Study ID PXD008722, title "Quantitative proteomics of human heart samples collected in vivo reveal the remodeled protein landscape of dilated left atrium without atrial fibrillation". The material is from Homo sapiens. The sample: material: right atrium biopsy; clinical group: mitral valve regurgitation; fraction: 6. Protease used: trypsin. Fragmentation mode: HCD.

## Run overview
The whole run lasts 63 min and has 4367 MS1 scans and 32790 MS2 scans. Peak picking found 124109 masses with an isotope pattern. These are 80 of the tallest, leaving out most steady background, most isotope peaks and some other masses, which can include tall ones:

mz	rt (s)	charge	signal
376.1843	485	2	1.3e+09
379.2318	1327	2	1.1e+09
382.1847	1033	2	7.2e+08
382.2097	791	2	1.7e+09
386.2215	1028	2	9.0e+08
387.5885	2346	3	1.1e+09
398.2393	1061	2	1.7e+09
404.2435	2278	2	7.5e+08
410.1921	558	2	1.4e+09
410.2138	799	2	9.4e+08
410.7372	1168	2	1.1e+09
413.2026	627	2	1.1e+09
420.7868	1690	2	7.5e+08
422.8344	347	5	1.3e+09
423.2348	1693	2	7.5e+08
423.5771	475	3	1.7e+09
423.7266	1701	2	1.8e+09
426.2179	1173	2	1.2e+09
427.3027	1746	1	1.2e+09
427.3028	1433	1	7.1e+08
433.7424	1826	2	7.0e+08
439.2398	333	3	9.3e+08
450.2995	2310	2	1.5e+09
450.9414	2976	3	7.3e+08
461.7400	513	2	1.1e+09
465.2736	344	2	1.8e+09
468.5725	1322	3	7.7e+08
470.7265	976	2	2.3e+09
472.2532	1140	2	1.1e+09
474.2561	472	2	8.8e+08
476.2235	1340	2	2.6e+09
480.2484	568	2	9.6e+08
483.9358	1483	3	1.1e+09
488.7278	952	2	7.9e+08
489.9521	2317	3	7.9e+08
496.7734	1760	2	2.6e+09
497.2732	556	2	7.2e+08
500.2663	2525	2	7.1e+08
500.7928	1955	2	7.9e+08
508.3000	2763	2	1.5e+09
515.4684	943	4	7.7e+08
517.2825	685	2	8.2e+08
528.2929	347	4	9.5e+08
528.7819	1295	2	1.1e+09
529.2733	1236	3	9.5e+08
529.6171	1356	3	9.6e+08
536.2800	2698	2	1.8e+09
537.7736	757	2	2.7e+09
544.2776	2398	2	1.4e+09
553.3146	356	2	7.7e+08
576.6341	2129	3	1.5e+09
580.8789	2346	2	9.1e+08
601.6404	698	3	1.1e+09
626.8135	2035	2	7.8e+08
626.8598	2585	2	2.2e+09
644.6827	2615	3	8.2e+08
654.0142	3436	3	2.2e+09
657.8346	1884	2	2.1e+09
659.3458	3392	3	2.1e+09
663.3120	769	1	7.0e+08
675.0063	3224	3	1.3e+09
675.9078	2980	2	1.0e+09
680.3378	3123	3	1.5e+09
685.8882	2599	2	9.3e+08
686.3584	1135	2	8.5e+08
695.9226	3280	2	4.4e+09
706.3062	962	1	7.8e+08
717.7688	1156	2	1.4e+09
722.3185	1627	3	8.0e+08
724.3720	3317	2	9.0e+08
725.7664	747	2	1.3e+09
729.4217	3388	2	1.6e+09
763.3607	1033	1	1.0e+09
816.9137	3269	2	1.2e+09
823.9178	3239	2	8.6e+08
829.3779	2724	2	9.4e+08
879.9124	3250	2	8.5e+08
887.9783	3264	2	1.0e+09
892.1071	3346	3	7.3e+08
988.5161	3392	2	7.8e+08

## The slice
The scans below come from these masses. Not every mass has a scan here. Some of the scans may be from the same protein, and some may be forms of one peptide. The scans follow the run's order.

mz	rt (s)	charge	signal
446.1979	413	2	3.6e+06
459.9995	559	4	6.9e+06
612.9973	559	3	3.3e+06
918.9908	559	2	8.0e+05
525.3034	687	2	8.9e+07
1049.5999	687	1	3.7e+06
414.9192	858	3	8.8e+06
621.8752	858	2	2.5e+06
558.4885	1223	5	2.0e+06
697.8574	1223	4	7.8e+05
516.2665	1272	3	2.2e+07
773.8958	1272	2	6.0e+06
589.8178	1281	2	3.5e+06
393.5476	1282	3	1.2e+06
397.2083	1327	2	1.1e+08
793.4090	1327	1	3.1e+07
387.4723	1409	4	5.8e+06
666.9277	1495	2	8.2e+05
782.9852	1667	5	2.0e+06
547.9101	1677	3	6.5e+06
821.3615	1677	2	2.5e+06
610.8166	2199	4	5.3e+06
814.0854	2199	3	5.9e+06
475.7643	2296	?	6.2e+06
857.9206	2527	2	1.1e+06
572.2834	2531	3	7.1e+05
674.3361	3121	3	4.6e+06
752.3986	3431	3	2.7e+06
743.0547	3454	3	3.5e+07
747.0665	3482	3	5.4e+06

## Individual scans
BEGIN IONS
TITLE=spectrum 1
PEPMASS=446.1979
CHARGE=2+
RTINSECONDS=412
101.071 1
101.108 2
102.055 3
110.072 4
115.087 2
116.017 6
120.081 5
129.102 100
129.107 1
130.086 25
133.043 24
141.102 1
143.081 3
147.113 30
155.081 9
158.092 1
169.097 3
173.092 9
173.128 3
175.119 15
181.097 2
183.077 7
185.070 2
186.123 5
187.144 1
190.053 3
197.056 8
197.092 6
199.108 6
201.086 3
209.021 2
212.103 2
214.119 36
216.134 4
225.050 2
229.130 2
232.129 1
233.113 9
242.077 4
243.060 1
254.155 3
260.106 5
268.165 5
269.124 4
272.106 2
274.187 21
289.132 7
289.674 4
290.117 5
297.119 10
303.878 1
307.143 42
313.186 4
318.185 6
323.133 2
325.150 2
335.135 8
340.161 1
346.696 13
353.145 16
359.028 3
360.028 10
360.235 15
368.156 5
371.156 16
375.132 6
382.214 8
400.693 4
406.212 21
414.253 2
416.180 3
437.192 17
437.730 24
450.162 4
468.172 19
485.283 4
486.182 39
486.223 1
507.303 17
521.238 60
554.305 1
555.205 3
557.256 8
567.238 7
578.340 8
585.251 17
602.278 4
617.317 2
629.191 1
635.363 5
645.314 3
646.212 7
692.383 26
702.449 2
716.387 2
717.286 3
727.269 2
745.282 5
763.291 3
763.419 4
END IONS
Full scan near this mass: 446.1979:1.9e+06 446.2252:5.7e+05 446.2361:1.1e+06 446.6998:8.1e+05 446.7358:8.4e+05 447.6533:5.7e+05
Peak labels: none
Best match: no peptide assigned

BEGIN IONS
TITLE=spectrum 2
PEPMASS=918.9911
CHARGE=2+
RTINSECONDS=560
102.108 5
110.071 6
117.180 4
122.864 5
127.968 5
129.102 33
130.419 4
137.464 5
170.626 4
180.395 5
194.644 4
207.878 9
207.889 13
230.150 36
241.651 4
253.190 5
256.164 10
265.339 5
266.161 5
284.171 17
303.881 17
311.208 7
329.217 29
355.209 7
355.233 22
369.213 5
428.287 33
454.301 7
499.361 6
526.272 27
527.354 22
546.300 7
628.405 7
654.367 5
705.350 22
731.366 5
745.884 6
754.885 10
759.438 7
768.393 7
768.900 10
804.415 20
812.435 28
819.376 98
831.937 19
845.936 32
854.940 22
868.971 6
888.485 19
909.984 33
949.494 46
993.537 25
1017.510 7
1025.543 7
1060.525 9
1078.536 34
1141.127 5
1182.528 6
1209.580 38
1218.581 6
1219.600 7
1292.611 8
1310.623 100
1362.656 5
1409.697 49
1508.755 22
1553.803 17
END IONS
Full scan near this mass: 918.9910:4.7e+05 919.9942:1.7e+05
Peak labels: 110.07 = H immonium | 129.10 = y1-H2O | 230.15 = b2 | 266.16 = y2-H2O | 284.17 = y2 | 311.21 = b3-H2O | 329.22 = b3 | 355.21 = y3 | 428.29 = b4 | 499.36 = a5 | 526.27 = y5 | 527.35 = b5 | 628.41 = b6 | 654.37 = y6 | 705.35 = y13(2+) | 745.88 = y14-H2O(2+) | 754.89 = y14(2+) | 759.44 = b7 | 768.90 = b15-NH3(2+) | 804.42 = y15(2+) | 812.44 = y8 | 845.94 = b16(2+) | 888.49 = b8 | 909.98 = prec-H2O(2+) | 949.49 = y9 | 1025.54 = b9 | 1060.53 = y10-H2O | 1078.54 = y10 | 1209.58 = y11 | 1292.61 = y12-H2O | 1310.62 = y12 | 1409.70 = y13 | 1508.76 = y14 | 1553.80 = b15
Best match: TKVVVTMEHSAKGNAHK (confidence 99%)

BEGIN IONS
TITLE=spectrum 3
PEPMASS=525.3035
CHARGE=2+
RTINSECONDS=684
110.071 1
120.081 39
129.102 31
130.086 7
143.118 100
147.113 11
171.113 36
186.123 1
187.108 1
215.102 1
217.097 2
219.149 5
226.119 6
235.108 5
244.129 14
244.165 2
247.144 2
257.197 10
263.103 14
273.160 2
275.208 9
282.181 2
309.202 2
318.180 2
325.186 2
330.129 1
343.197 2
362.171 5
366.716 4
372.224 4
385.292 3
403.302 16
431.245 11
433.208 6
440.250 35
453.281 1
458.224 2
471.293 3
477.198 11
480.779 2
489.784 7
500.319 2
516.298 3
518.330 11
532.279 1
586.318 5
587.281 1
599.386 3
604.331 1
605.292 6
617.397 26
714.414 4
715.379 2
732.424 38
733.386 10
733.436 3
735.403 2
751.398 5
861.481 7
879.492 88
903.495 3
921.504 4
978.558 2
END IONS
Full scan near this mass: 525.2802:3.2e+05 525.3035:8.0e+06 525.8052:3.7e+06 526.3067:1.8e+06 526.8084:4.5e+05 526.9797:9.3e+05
Peak labels: 120.08 = F immonium | 129.10 = y1-H2O | 130.09 = y1-NH3 | 143.12 = a2 | 147.11 = y1 | 171.11 = b2 | 187.11 = int DV-CO | 215.10 = int DV | 219.15 = int VF-CO | 235.11 = int FD-CO | 244.13 = int DK | 247.14 = int VF | 257.20 = y2-H2O | 263.10 = int FD | 275.21 = y2 | 309.20 = y5(2+) | 318.18 = b3 | 330.13 = int DVD | 343.20 = int VDK | 362.17 = int VFD | 366.72 = y6(2+) | 372.22 = int DKK | 385.29 = y3-H2O | 403.30 = y3 | 431.25 = y7-H2O(2+) | 433.21 = b4 | 440.25 = y7(2+) | 458.22 = int DVDK | 471.29 = int VDKK | 477.20 = int FDVD | 480.78 = y8-H2O(2+) | 489.78 = y8(2+) | 500.32 = y4-H2O | 516.30 = prec-H2O(2+) | 518.33 = y4 | 532.28 = b5 | 599.39 = y5-H2O | 617.40 = y5 | 714.41 = y6-H2O | 732.42 = y6 | 861.48 = y7-H2O | 879.49 = y7 | 903.50 = b8 | 978.56 = y8
Best match: AVFDVDKKK (confidence 99%)

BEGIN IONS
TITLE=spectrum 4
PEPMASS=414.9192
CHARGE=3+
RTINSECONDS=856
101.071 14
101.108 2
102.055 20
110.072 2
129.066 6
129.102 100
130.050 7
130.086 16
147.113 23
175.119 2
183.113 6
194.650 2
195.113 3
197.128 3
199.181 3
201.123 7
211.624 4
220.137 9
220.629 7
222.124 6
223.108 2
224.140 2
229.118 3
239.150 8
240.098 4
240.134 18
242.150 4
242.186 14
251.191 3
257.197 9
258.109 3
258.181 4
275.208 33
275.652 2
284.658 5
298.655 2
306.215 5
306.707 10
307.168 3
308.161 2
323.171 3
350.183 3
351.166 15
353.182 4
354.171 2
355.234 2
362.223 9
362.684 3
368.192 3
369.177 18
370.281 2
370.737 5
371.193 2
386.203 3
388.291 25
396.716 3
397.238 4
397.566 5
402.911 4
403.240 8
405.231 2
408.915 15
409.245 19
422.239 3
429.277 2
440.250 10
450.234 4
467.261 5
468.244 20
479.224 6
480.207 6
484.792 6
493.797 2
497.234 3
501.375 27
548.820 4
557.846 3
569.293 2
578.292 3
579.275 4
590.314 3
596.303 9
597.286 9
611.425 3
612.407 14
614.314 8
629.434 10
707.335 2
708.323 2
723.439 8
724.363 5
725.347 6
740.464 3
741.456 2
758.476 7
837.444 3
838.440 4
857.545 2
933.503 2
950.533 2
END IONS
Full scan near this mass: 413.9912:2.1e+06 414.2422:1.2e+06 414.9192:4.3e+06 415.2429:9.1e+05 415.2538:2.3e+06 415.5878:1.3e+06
Peak labels: 101.07 = a1 | 101.11 = K immonium | 102.06 = E immonium | 129.10 = y1-H2O | 130.09 = y1-NH3 | 147.11 = y1 | 194.65 = y3(2+) | 201.12 = int EV-CO | 229.12 = int EV | 239.15 = b2-H2O | 240.10 = int EQ-H2O | 240.13 = b2-NH3 | 242.15 = int QL | 242.19 = int IK | 251.19 = y4(2+) | 257.20 = y2-H2O | 258.11 = int EQ | 258.18 = y2-NH3 | 275.21 = y2 | 298.66 = b5-H2O(2+) | 306.71 = y5-NH3(2+) | 353.18 = int EQL-H2O | 355.23 = int QLI | 362.68 = b6-H2O(2+) | 368.19 = b3-H2O | 369.18 = b3-NH3 | 370.28 = y3-H2O | 370.74 = y6-H2O(2+) | 371.19 = int EQL | 386.20 = b3 | 388.29 = y3 | 408.92 = prec-H2O(3+) | 409.25 = prec-NH3(3+) | 429.28 = y7(2+) | 467.26 = b4-H2O | 468.24 = b4-NH3 | 484.79 = y8-H2O(2+) | 493.80 = y8(2+) | 501.38 = y4 | 548.82 = b9(2+) | 557.85 = y9(2+) | 596.30 = b5-H2O | 597.29 = b5-NH3 | 612.41 = y5-NH3 | 614.31 = b5 | 629.43 = y5 | 724.36 = b6-H2O | 725.35 = b6-NH3 | 740.46 = y6-H2O | 741.46 = y6-NH3 | 758.48 = y6 | 837.44 = b7-H2O | 857.55 = y7 | 950.53 = b8-H2O
Best match: QKEVEQLIKK (confidence 99%)

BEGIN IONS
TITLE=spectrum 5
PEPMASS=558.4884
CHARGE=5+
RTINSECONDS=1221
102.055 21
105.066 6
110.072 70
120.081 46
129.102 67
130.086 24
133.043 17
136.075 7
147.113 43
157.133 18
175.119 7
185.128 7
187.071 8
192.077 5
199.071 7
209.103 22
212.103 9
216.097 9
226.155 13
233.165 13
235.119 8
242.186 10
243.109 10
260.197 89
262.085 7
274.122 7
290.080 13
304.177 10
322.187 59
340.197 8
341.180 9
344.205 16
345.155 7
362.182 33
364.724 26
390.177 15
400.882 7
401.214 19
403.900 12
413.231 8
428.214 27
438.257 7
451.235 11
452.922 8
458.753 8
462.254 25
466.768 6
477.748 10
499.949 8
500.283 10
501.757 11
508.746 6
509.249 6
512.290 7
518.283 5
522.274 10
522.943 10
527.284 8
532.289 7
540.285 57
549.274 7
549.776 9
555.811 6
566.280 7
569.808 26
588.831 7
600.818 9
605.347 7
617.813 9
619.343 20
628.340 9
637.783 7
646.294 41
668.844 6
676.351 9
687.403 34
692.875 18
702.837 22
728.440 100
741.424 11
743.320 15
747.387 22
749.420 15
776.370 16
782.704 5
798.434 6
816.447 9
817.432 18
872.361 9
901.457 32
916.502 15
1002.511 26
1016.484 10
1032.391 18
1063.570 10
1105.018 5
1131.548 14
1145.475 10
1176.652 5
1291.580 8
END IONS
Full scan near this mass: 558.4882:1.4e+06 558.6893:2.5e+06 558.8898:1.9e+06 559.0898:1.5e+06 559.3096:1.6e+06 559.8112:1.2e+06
Peak labels: 102.06 = E immonium | 110.07 = H immonium | 120.08 = F immonium | 129.10 = y1-H2O | 130.09 = y1-NH3 | 133.04 = C(cam) immonium | 147.11 = y1 | 157.13 = a2 | 185.13 = b2 | 187.07 = int EG | 209.10 = int AH | 212.10 = int PN | 226.16 = int KP | 235.12 = int HP | 242.19 = y2-H2O | 260.20 = y2 | 262.09 = int C[Carbamidomethyl]E-CO | 274.12 = int LC[Carbamidomethyl] | 290.08 = int C[Carbamidomethyl]E | 304.18 = b3-H2O | 322.19 = b3 | 340.20 = int PNK | 341.18 = int PKD | 344.21 = y6(2+) | 413.23 = b11(3+) | 428.21 = int PKSD | 462.25 = y4 | 499.95 = b13(3+) | 500.28 = b13(3+) isotope | 501.76 = y9(2+) | 566.28 = y10(2+) | 569.81 = b10(2+) | 619.34 = b11(2+) | 637.78 = y11-NH3(2+) | 646.29 = y11(2+) | 687.40 = y6 | 692.88 = b12(2+) | 702.84 = y12(2+) | 749.42 = b13(2+) | 776.37 = y13(2+) | 798.43 = y7-H2O | 816.45 = y7 | 1002.51 = y9 | 1131.55 = y10 | 1291.58 = y11
Best match: LAHPNKPKDHVFLC[Carbamidomethyl]EGEEPKSDLK (confidence 99%)

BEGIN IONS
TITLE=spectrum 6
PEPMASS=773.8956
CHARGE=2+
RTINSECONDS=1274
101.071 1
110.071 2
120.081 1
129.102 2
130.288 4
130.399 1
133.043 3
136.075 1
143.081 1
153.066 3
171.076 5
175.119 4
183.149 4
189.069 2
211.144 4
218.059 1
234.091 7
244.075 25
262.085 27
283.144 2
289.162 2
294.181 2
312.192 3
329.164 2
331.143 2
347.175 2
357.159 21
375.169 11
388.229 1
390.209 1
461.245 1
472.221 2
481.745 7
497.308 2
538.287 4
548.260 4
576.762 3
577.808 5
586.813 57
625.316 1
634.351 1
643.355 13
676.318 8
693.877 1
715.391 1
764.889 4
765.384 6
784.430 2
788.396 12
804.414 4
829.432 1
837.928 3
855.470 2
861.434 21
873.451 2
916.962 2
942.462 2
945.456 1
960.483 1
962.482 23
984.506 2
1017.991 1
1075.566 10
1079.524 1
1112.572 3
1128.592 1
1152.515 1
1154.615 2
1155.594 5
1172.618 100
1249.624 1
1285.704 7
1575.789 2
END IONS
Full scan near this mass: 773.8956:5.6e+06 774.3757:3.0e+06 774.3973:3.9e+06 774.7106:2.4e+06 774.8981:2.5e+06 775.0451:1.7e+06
Peak labels: 101.07 = Q immonium | 133.04 = a1 | 175.12 = y1 | 183.15 = int LP-CO | 211.14 = int LP | 234.09 = a2 | 244.08 = b2-H2O | 262.09 = b2 | 289.16 = y2 | 294.18 = int TLP-H2O | 312.19 = int TLP | 347.18 = a3 | 357.16 = b3-H2O | 375.17 = b3 | 388.23 = y3 | 472.22 = b4 | 481.75 = y8(2+) | 497.31 = int PLTGK | 538.29 = y9(2+) | 548.26 = y4 | 577.81 = y10-H2O(2+) | 586.81 = y10(2+) | 634.35 = y11-H2O(2+) | 643.36 = y11(2+) | 676.32 = y5 | 693.88 = y12(2+) | 764.89 = prec-H2O(2+) | 765.38 = prec-NH3(2+) | 804.41 = y6 | 861.43 = y7 | 945.46 = y8-NH3 | 962.48 = y8 | 1075.57 = y9 | 1154.62 = y10-H2O | 1155.59 = y10-NH3 | 1172.62 = y10 | 1285.70 = y11
Best match: C[Carbamidomethyl]TLPLTGKQC[Carbamidomethyl]VNR (confidence 99%)

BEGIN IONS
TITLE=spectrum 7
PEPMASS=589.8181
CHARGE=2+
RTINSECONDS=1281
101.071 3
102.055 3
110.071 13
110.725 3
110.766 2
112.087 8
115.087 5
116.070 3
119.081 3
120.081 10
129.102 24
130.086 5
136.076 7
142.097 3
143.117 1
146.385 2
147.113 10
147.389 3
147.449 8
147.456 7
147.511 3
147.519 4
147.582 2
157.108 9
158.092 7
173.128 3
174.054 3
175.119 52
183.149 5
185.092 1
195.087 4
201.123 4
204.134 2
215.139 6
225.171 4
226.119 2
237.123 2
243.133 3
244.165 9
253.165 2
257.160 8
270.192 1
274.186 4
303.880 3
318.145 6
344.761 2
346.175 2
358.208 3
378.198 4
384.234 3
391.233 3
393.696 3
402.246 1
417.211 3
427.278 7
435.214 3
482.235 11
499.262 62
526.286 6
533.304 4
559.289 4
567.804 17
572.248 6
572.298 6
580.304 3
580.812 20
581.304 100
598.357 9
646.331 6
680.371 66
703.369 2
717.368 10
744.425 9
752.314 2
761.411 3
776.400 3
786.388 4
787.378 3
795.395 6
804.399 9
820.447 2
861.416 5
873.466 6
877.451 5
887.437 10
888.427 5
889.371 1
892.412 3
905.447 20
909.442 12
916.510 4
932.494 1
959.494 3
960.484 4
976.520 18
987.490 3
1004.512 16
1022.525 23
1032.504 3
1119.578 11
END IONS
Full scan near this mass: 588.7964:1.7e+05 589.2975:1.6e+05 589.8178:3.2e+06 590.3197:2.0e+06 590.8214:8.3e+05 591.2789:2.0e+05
Peak labels: 112.09 = R-NH3 immonium | 120.08 = F immonium | 157.11 = y1-H2O | 158.09 = y1-NH3 | 173.13 = int TV-CO | 175.12 = y1 | 201.12 = int TV | 253.17 = b2-NH3 | 257.16 = y2-NH3 | 270.19 = b2 | 274.19 = y2 | 358.21 = y3-NH3 | 384.23 = b3 | 393.70 = b7-H2O(2+) | 482.24 = b4-NH3 | 499.26 = b4 | 533.30 = y5 | 580.81 = prec-H2O(2+) | 581.30 = prec-NH3(2+) | 646.33 = b5 | 680.37 = y6 | 717.37 = b6 | 776.40 = a7 | 786.39 = b7-H2O | 787.38 = b7-NH3 | 795.40 = y7 | 804.40 = b7 | 877.45 = a8 | 887.44 = b8-H2O | 888.43 = b8-NH3 | 892.41 = y8-NH3 | 905.45 = b8 | 909.44 = y8 | 976.52 = a9 | 987.49 = b9-NH3 | 1004.51 = b9 | 1022.53 = y9
Best match: RLNDFASTVR (confidence 99%)

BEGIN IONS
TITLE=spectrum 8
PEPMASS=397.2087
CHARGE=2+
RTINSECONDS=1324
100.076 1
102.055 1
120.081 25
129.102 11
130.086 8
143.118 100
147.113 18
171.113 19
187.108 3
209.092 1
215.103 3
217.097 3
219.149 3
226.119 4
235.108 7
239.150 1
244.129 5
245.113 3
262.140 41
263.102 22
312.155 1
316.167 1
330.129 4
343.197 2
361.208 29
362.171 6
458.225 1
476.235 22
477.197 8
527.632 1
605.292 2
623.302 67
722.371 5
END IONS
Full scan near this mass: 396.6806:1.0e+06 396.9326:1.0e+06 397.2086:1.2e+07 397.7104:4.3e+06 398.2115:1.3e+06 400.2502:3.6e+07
Compared with scan 3, the neutral mass is about 256.19 Da lighter. Shared peaks include scan 3's b2 and y1. Moved by the same mass, divided by the ion's charge: scan 3's y4 to 262.14 (y2 here), y5 to 361.21 (y3 here), y6 to 476.24 (y4 here), y7 to 623.30 (y5 here), y7(2+) to 312.16 (y5(2+) here).
Peak labels: 120.08 = F immonium | 129.10 = y1-H2O | 130.09 = y1-NH3 | 143.12 = a2 | 147.11 = y1 | 171.11 = b2 | 187.11 = int DV-CO | 215.10 = int DV | 235.11 = int FD-CO | 244.13 = y2-H2O | 245.11 = y2-NH3 | 262.14 = y2 | 263.10 = int FD | 312.16 = y5(2+) | 330.13 = int DVD | 343.20 = y3-H2O | 361.21 = y3 | 362.17 = int VFD | 458.23 = y4-H2O | 476.24 = y4 | 477.20 = int FDVD | 605.29 = y5-H2O | 623.30 = y5 | 722.37 = y6
Best match: AVFDVDK (confidence 99%)

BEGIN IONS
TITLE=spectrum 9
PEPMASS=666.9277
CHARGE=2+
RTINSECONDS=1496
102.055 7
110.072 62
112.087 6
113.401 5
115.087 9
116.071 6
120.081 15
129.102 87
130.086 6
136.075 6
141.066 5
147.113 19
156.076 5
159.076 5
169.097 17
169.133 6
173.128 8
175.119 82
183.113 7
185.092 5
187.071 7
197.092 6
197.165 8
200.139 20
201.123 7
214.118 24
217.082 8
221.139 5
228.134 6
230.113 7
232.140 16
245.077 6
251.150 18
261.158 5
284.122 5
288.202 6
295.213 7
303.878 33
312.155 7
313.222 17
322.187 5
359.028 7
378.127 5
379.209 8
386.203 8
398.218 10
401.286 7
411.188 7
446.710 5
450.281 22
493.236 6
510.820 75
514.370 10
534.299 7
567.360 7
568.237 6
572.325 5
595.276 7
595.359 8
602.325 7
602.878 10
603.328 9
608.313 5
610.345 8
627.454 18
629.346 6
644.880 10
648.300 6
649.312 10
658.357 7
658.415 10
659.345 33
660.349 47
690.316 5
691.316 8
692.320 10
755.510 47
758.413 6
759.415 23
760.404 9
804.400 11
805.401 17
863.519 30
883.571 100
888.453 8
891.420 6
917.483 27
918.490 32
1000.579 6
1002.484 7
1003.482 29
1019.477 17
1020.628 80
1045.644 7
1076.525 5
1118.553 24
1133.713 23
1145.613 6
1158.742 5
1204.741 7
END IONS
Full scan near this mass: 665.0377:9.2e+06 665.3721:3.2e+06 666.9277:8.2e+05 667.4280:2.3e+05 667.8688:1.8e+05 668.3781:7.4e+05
Peak labels: 110.07 = H immonium | 112.09 = R-NH3 immonium | 175.12 = y1 | 183.11 = b2-NH3 | 200.14 = b2 | 251.15 = int IH | 288.20 = y2 | 295.21 = b3-H2O | 313.22 = b3 | 322.19 = int AIH | 379.21 = int IHQ | 401.29 = y3 | 450.28 = b4 | 510.82 = y8(2+) | 514.37 = y4 | 567.36 = y9(2+) | 602.88 = y10(2+) | 627.45 = y5 | 658.42 = prec-NH3(2+) | 755.51 = y6 | 883.57 = y7 | 1020.63 = y8 | 1045.64 = b9 | 1133.71 = y9 | 1158.74 = b10 | 1204.74 = y10
Best match: KAIHQQILLLR (confidence 99%)

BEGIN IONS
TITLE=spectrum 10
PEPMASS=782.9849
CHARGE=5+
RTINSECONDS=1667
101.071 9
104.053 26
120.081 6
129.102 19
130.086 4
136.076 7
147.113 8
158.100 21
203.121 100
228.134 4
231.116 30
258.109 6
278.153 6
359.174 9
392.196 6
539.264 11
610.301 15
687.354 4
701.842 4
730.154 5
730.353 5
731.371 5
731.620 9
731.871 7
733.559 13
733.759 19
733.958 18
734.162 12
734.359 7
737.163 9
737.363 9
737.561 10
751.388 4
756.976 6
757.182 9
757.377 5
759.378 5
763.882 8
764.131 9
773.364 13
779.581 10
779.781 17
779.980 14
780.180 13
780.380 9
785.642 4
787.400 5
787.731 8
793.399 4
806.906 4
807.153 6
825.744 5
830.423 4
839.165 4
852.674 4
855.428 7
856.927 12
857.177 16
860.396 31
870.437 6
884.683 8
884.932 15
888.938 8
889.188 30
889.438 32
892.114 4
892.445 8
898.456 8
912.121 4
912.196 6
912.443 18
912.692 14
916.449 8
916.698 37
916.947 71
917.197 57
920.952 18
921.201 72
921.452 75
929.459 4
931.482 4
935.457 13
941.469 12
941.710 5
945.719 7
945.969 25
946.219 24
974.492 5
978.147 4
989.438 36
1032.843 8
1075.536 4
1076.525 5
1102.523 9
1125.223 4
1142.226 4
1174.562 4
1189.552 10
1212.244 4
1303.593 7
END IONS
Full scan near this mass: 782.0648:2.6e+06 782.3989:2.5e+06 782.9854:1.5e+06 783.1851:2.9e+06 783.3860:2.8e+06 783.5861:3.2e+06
Peak labels: none
Best match: no confident match

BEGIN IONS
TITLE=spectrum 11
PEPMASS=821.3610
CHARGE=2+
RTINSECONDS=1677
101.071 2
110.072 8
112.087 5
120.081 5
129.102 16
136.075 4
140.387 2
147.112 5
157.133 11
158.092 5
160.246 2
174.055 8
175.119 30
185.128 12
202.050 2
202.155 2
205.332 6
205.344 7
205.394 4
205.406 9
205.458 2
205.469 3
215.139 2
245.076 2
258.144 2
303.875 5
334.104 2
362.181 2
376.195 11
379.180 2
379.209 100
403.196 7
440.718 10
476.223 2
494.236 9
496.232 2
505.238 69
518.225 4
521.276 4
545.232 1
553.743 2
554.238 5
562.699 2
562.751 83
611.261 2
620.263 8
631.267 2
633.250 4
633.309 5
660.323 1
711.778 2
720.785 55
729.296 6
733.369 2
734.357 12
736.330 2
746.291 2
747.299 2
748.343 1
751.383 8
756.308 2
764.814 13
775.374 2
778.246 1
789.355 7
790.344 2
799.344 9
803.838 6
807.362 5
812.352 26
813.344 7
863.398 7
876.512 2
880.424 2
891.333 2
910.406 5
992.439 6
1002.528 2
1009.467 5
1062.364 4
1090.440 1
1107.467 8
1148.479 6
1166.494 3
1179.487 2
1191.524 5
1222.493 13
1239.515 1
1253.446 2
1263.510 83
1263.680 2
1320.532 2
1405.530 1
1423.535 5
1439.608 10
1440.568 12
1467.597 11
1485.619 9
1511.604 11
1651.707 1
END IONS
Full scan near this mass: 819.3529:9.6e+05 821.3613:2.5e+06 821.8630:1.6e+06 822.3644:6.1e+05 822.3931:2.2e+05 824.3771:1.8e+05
Peak labels: 112.09 = R-NH3 immonium | 120.08 = F immonium | 157.13 = a2 | 158.09 = y1-NH3 | 175.12 = y1 | 185.13 = b2 | 245.08 = int DE | 334.10 = int W[Dioxidation]D | 362.18 = y3-NH3 | 376.20 = y6(2+) | 379.21 = y3 | 403.20 = b3 | 440.72 = y7(2+) | 476.22 = y4-H2O | 494.24 = y4 | 496.23 = y8-H2O(2+) | 505.24 = y8(2+) | 518.23 = b4 | 553.74 = y9-H2O(2+) | 554.24 = y9-NH3(2+) | 562.75 = y9(2+) | 611.26 = y10-H2O(2+) | 620.26 = y10(2+) | 633.25 = b5 | 633.31 = y5-NH3 | 720.79 = y11-NH3(2+) | 729.30 = y11(2+) | 733.37 = y6-H2O | 734.36 = y6-NH3 | 751.38 = y6 | 756.31 = y12-NH3(2+) | 764.81 = y12(2+) | 812.35 = prec-H2O(2+) | 863.40 = y7-NH3 | 880.42 = y7 | 891.33 = b7 | 992.44 = y8-NH3 | 1009.47 = y8 | 1107.47 = y9-NH3 | 1148.48 = b9 | 1222.49 = y10-NH3 | 1239.52 = y10 | 1263.51 = b10 | 1320.53 = b11 | 1439.61 = a12 | 1440.57 = y11-NH3 | 1467.60 = b12 | 1511.60 = y12-NH3
Best match: IAW[Dioxidation]DDEETRDGFR (confidence 90%)

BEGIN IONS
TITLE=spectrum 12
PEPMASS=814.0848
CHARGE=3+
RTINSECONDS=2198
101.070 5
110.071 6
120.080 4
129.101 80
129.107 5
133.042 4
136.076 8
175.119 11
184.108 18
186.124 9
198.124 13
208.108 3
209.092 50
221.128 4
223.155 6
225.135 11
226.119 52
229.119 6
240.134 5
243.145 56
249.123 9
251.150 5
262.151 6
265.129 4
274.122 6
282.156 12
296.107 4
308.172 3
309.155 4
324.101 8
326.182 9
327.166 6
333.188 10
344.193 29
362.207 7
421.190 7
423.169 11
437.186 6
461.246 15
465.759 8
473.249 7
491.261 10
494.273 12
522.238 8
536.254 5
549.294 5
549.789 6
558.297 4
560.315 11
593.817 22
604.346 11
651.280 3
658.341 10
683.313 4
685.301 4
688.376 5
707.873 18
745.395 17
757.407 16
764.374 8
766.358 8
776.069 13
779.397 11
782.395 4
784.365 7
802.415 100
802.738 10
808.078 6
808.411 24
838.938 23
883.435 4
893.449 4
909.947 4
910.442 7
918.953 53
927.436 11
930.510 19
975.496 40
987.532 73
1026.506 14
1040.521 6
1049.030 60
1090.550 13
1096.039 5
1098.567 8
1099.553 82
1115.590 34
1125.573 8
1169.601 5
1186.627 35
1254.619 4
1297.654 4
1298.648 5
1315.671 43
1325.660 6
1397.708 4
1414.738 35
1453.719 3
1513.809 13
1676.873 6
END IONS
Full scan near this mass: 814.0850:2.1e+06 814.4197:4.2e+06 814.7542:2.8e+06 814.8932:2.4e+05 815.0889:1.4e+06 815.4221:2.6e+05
Peak labels: 101.07 = Q immonium | 120.08 = F immonium | 133.04 = C(cam) immonium | 136.08 = Y immonium | 175.12 = y1 | 186.12 = int GK | 221.13 = int TF-CO | 225.14 = b2-H2O | 226.12 = b2-NH3 | 229.12 = int VE | 243.15 = b2 | 249.12 = int TF | 262.15 = y2 | 274.12 = int LC[Carbamidomethyl] | 296.11 = int C[Carbamidomethyl]Y-CO | 324.10 = int C[Carbamidomethyl]Y | 326.18 = b3-H2O | 327.17 = b3-NH3 | 333.19 = y3 | 344.19 = b3 | 362.21 = int TFL | 421.19 = int FLC[Carbamidomethyl] | 423.17 = int C[Carbamidomethyl]YV | 437.19 = int LC[Carbamidomethyl]Y | 461.25 = y4 | 465.76 = y9(2+) | 473.25 = b4-H2O | 491.26 = b4 | 494.27 = y10(2+) | 522.24 = int TFLC[Carbamidomethyl] | 536.25 = int LC[Carbamidomethyl]YV | 549.29 = y11-H2O(2+) | 549.79 = y11-NH3(2+) | 558.30 = y11(2+) | 560.32 = y5 | 593.82 = y12(2+) | 604.35 = b5 | 658.34 = y13(2+) | 688.38 = y6 | 707.87 = y14(2+) | 745.40 = y7 | 757.41 = y15(2+) | 764.37 = b6 | 776.07 = y21(3+) | 802.42 = y8 | 808.08 = prec-H2O(3+) | 808.41 = prec-NH3(3+) | 838.94 = y16(2+) | 909.95 = y17-H2O(2+) | 910.44 = y17-NH3(2+) | 918.95 = y17(2+) | 927.44 = b7 | 930.51 = y9 | 975.50 = y18(2+) | 987.53 = y10 | 1026.51 = b8 | 1040.52 = y19-NH3(2+) | 1049.03 = y19(2+) | 1090.55 = y20-H2O(2+) | 1098.57 = y11-NH3 | 1099.55 = y20(2+) | 1115.59 = y11 | 1125.57 = b9 | 1169.60 = y12-NH3 | 1186.63 = y12 | 1254.62 = b10 | 1297.65 = y13-H2O | 1298.65 = y13-NH3 | 1315.67 = y13 | 1325.66 = b11 | 1397.71 = y14-NH3 | 1414.74 = y14 | 1453.72 = b12 | 1513.81 = y15 | 1676.87 = y16
Best match: NKTFLC[Carbamidomethyl]YVVEAQGKGGQVQASR (confidence 99%)

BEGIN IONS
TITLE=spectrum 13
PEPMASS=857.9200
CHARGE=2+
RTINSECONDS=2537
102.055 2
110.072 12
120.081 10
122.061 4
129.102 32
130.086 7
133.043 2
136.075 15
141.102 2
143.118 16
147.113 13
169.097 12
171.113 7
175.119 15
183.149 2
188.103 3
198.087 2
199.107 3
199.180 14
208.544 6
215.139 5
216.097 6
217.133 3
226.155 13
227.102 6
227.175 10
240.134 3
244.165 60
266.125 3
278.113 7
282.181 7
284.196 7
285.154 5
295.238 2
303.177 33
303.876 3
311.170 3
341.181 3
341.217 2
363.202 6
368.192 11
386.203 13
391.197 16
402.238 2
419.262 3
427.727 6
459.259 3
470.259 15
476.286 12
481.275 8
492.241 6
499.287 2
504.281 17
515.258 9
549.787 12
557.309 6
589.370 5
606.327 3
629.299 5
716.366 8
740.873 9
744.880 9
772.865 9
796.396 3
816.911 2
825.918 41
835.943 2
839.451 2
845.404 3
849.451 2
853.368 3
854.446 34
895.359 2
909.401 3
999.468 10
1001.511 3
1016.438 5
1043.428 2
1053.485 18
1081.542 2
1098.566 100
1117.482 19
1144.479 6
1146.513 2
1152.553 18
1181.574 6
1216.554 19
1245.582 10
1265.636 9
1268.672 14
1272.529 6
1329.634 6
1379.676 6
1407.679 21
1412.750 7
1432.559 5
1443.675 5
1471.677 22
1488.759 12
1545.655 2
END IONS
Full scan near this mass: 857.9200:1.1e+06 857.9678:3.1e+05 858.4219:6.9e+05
Peak labels: 102.06 = E immonium | 129.10 = y1-H2O | 130.09 = y1-NH3 | 136.08 = Y immonium | 143.12 = a2 | 147.11 = y1 | 171.11 = b2 | 226.16 = y2-H2O | 244.17 = y2 | 285.15 = b3 | 368.19 = b4-H2O | 386.20 = b4 | 470.26 = y4 | 481.28 = b5-H2O | 499.29 = b5 | 716.37 = y6 | 772.87 = y13(2+) | 825.92 = prec-CH4SO(2+) | 853.37 = y7 | 999.47 = b9 | 1016.44 = y8 | 1053.49 = y9-CH4SO | 1117.48 = y9 | 1146.51 = b10 | 1152.55 = y10-CH4SO | 1181.57 = b11-CH4SO | 1216.55 = y10 | 1245.58 = b11 | 1265.64 = y11-CH4SO | 1329.63 = y11 | 1407.68 = b13-CH4SO | 1443.68 = a13 | 1471.68 = b13
Best match: GINTLVTYDM[Oxidation]VPEPK, carrying a sodium ion in place of a proton (+21.982 Da) at an undetermined site (confidence 90%)

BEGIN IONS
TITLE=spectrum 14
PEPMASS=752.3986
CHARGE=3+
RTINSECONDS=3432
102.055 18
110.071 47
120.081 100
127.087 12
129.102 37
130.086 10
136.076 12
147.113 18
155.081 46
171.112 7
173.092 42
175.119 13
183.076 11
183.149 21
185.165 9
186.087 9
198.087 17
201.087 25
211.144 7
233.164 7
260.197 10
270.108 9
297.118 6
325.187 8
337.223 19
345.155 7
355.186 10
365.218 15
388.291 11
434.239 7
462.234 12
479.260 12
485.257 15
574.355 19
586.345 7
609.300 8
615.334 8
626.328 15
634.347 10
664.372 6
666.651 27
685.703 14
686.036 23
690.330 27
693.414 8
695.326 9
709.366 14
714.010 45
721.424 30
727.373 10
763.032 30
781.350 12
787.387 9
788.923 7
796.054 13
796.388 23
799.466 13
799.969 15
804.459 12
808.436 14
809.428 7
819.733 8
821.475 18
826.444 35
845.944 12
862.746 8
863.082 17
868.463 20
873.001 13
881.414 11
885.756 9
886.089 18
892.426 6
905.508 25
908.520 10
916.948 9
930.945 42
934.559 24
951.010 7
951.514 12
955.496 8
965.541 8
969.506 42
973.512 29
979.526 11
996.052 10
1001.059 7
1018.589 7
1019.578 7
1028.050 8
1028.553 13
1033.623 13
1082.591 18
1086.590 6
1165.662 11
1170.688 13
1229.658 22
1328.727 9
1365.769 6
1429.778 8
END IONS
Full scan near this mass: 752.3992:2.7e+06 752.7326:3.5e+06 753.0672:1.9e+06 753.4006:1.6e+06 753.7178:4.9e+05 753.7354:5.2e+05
Peak labels: 102.06 = a1 | 120.08 = F immonium | 129.10 = y1-H2O | 130.09 = y1-NH3 | 147.11 = y1 | 173.09 = a2 | 183.08 = b2-H2O | 201.09 = b2 | 260.20 = y2 | 325.19 = int PIN | 365.22 = int PGPI | 388.29 = y3 | 462.23 = int NFTV | 479.26 = int PGPIN | 485.26 = y8(2+) | 574.36 = y5 | 615.33 = y10(2+) | 626.33 = int PGPINF | 685.70 = y18(3+) | 686.04 = y18(3+) isotope | 721.42 = y6 | 788.92 = y13(2+) | 804.46 = y7-CH4SO | 845.94 = y14(2+) | 868.46 = y7 | 905.51 = y8-CH4SO | 951.01 = y16(2+) | 951.51 = y16(2+) isotope | 969.51 = y8 | 979.53 = y17(2+) | 996.05 = y18-CH4SO(2+) | 1018.59 = y9-CH4SO | 1028.05 = y18(2+) | 1028.55 = y18(2+) isotope | 1082.59 = y9 | 1165.66 = y10-CH4SO | 1229.66 = y10 | 1328.73 = y11 | 1365.77 = y12-CH4SO | 1429.78 = y12
Best match: EAPGPINFTVFLTM[Oxidation]FGEKLK (confidence 99%)

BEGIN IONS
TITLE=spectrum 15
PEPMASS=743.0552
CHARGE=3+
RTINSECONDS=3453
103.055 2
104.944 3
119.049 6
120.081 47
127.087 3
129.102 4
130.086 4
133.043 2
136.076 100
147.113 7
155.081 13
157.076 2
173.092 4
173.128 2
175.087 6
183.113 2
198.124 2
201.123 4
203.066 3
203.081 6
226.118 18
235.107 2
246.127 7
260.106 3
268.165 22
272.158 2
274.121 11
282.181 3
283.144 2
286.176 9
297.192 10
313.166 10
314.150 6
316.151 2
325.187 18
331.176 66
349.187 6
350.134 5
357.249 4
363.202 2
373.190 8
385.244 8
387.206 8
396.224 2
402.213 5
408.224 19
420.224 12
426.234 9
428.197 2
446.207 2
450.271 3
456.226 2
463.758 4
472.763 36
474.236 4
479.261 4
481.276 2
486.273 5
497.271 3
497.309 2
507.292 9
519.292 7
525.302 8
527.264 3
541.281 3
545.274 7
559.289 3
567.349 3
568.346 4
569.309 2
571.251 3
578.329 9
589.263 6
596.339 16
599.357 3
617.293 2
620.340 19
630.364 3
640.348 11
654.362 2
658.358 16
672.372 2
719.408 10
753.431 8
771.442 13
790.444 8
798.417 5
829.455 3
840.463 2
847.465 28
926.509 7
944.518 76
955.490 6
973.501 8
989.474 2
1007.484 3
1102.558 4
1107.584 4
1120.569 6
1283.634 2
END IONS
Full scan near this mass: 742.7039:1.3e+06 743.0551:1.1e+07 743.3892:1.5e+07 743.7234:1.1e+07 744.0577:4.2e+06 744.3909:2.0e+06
Peak labels: none
Best match: not identified

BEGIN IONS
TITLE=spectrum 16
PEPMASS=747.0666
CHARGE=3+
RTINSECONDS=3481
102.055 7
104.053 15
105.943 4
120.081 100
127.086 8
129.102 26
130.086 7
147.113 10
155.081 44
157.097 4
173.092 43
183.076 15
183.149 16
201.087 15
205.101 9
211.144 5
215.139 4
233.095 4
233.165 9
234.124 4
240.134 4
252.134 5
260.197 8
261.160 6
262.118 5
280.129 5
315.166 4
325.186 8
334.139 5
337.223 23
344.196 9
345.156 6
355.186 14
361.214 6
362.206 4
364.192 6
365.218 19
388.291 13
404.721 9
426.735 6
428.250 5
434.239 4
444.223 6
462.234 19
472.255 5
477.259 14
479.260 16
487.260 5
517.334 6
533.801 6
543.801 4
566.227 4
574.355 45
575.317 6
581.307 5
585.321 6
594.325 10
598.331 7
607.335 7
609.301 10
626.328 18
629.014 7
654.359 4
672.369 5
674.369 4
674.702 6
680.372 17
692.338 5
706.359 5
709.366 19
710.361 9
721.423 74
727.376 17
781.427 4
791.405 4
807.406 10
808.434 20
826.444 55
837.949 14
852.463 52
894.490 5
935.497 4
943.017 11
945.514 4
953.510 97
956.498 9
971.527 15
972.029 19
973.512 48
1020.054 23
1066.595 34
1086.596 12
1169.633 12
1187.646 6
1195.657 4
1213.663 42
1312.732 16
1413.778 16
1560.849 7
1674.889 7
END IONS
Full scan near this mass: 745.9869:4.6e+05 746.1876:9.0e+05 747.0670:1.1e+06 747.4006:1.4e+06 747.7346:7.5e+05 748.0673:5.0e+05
Compared with scan 14, the neutral mass is about 16.00 Da lighter. The peaks in common include that scan's b2, y1, y2, y3, y5 and y6. Shifted by that mass, divided by the ion's charge: scan 14's y7 to 852.46, y8 to 953.51, y8(2+) to 477.26, y9 to 1066.60, y10 to 1213.66.
Peak labels: 102.06 = a1 | 104.05 = M immonium | 120.08 = F immonium | 127.09 = int PG-CO | 129.10 = y1-H2O | 130.09 = y1-NH3 | 147.11 = y1 | 155.08 = int PG | 173.09 = a2 | 183.08 = b2-H2O | 183.15 = int PI-CO | 201.09 = b2 | 205.10 = int TM-CO | 211.14 = int PI | 215.14 = int LT | 233.10 = int TM | 233.17 = int FL-CO | 234.12 = int NF-CO | 252.13 = int PGP | 260.20 = y2 | 261.16 = int FL | 262.12 = int NF | 280.13 = b3-H2O | 315.17 = int GEK | 325.19 = int PIN | 334.14 = int FGE | 344.20 = int FLT-H2O | 361.21 = y6(2+) | 362.21 = int FLT | 365.22 = int PGPI | 388.29 = y3 | 426.74 = y7(2+) | 428.25 = int GEKL | 462.23 = int NFTV | 472.26 = int PINF | 477.26 = y8(2+) | 479.26 = int PGPIN | 517.33 = y4 | 533.80 = y9(2+) | 574.36 = y5 | 598.33 = y10-H2O(2+) | 607.34 = y10(2+) | 626.33 = int PGPINF | 672.37 = int PINFTV | 680.37 = y18(3+) | 721.42 = y6 | 837.95 = y14(2+) | 852.46 = y7 | 894.49 = y15(2+) | 935.50 = y8-H2O | 943.02 = y16(2+) | 953.51 = y8 | 971.53 = y17(2+) | 972.03 = y17(2+) isotope | 1020.05 = y18(2+) | 1066.60 = y9 | 1195.66 = y10-H2O | 1213.66 = y10 | 1312.73 = y11 | 1413.78 = y12 | 1560.85 = y13 | 1674.89 = y14
Best match: EAPGPINFTVFLTMFGEKLK (confidence 99%)

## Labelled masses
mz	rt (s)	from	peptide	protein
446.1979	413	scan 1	unknown	-
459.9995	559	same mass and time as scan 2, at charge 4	TKVVVTMEHSAKGNAHK	OXCT1
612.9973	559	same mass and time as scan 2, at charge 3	TKVVVTMEHSAKGNAHK	OXCT1
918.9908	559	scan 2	TKVVVTMEHSAKGNAHK	OXCT1
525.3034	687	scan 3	AVFDVDKKK	OXCT1
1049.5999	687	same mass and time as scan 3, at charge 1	AVFDVDKKK	OXCT1
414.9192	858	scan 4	QKEVEQLIKK	PSMA4
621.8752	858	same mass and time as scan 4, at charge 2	QKEVEQLIKK	PSMA4
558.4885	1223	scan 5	LAHPNKPKDHVFLC[Carbamidomethyl]EGEEPKSDLK	JPT2
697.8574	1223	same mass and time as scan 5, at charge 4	LAHPNKPKDHVFLC[Carbamidomethyl]EGEEPKSDLK	JPT2
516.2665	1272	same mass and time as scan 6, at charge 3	C[Carbamidomethyl]TLPLTGKQC[Carbamidomethyl]VNR	OXCT1
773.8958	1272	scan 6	C[Carbamidomethyl]TLPLTGKQC[Carbamidomethyl]VNR	OXCT1
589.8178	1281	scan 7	RLNDFASTVR	COX5A
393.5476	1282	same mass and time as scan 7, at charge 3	RLNDFASTVR	COX5A
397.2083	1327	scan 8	AVFDVDK	OXCT1
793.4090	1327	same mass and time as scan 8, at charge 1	AVFDVDK	OXCT1
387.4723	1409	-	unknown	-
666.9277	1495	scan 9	KAIHQQILLLR	TBC1D4
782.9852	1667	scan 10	unknown	-
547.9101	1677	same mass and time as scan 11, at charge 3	IAW[Dioxidation]DDEETRDGFR	PCCA
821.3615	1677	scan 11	IAW[Dioxidation]DDEETRDGFR	PCCA
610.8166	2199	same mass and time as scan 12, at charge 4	NKTFLC[Carbamidomethyl]YVVEAQGKGGQVQASR	APOBEC2
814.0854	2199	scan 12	NKTFLC[Carbamidomethyl]YVVEAQGKGGQVQASR	APOBEC2
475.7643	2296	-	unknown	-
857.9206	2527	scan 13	GINTLVTYDM[Oxidation]VPEPK, carrying a sodium ion in place of a proton (+21.982 Da) at an undetermined site	COX5A
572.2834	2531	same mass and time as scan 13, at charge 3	GINTLVTYDM[Oxidation]VPEPK with a sodium ion in place of a proton (+21.982 Da) (unlocalised)	COX5A
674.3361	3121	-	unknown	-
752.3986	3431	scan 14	EAPGPINFTVFLTM[Oxidation]FGEKLK	MYL2 (or a close relative)
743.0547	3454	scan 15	unknown	-
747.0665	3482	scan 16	EAPGPINFTVFLTMFGEKLK	MYL2 (or a close relative)

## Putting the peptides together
- Scans 2, 3, 6 and 8: 4 peptides of Succinyl-CoA:3-ketoacid coenzyme A transferase 1, mitochondrial (OXCT1, P55809). These scans cover residues 435-451, 456-468 and 474-482 of its 520 residues.
- Scans 7 and 13: 2 peptides of Cytochrome c oxidase subunit 5A, mitochondrial (COX5A, P20674). These scans cover residues 73-87 and 98-107 of its 150 residues.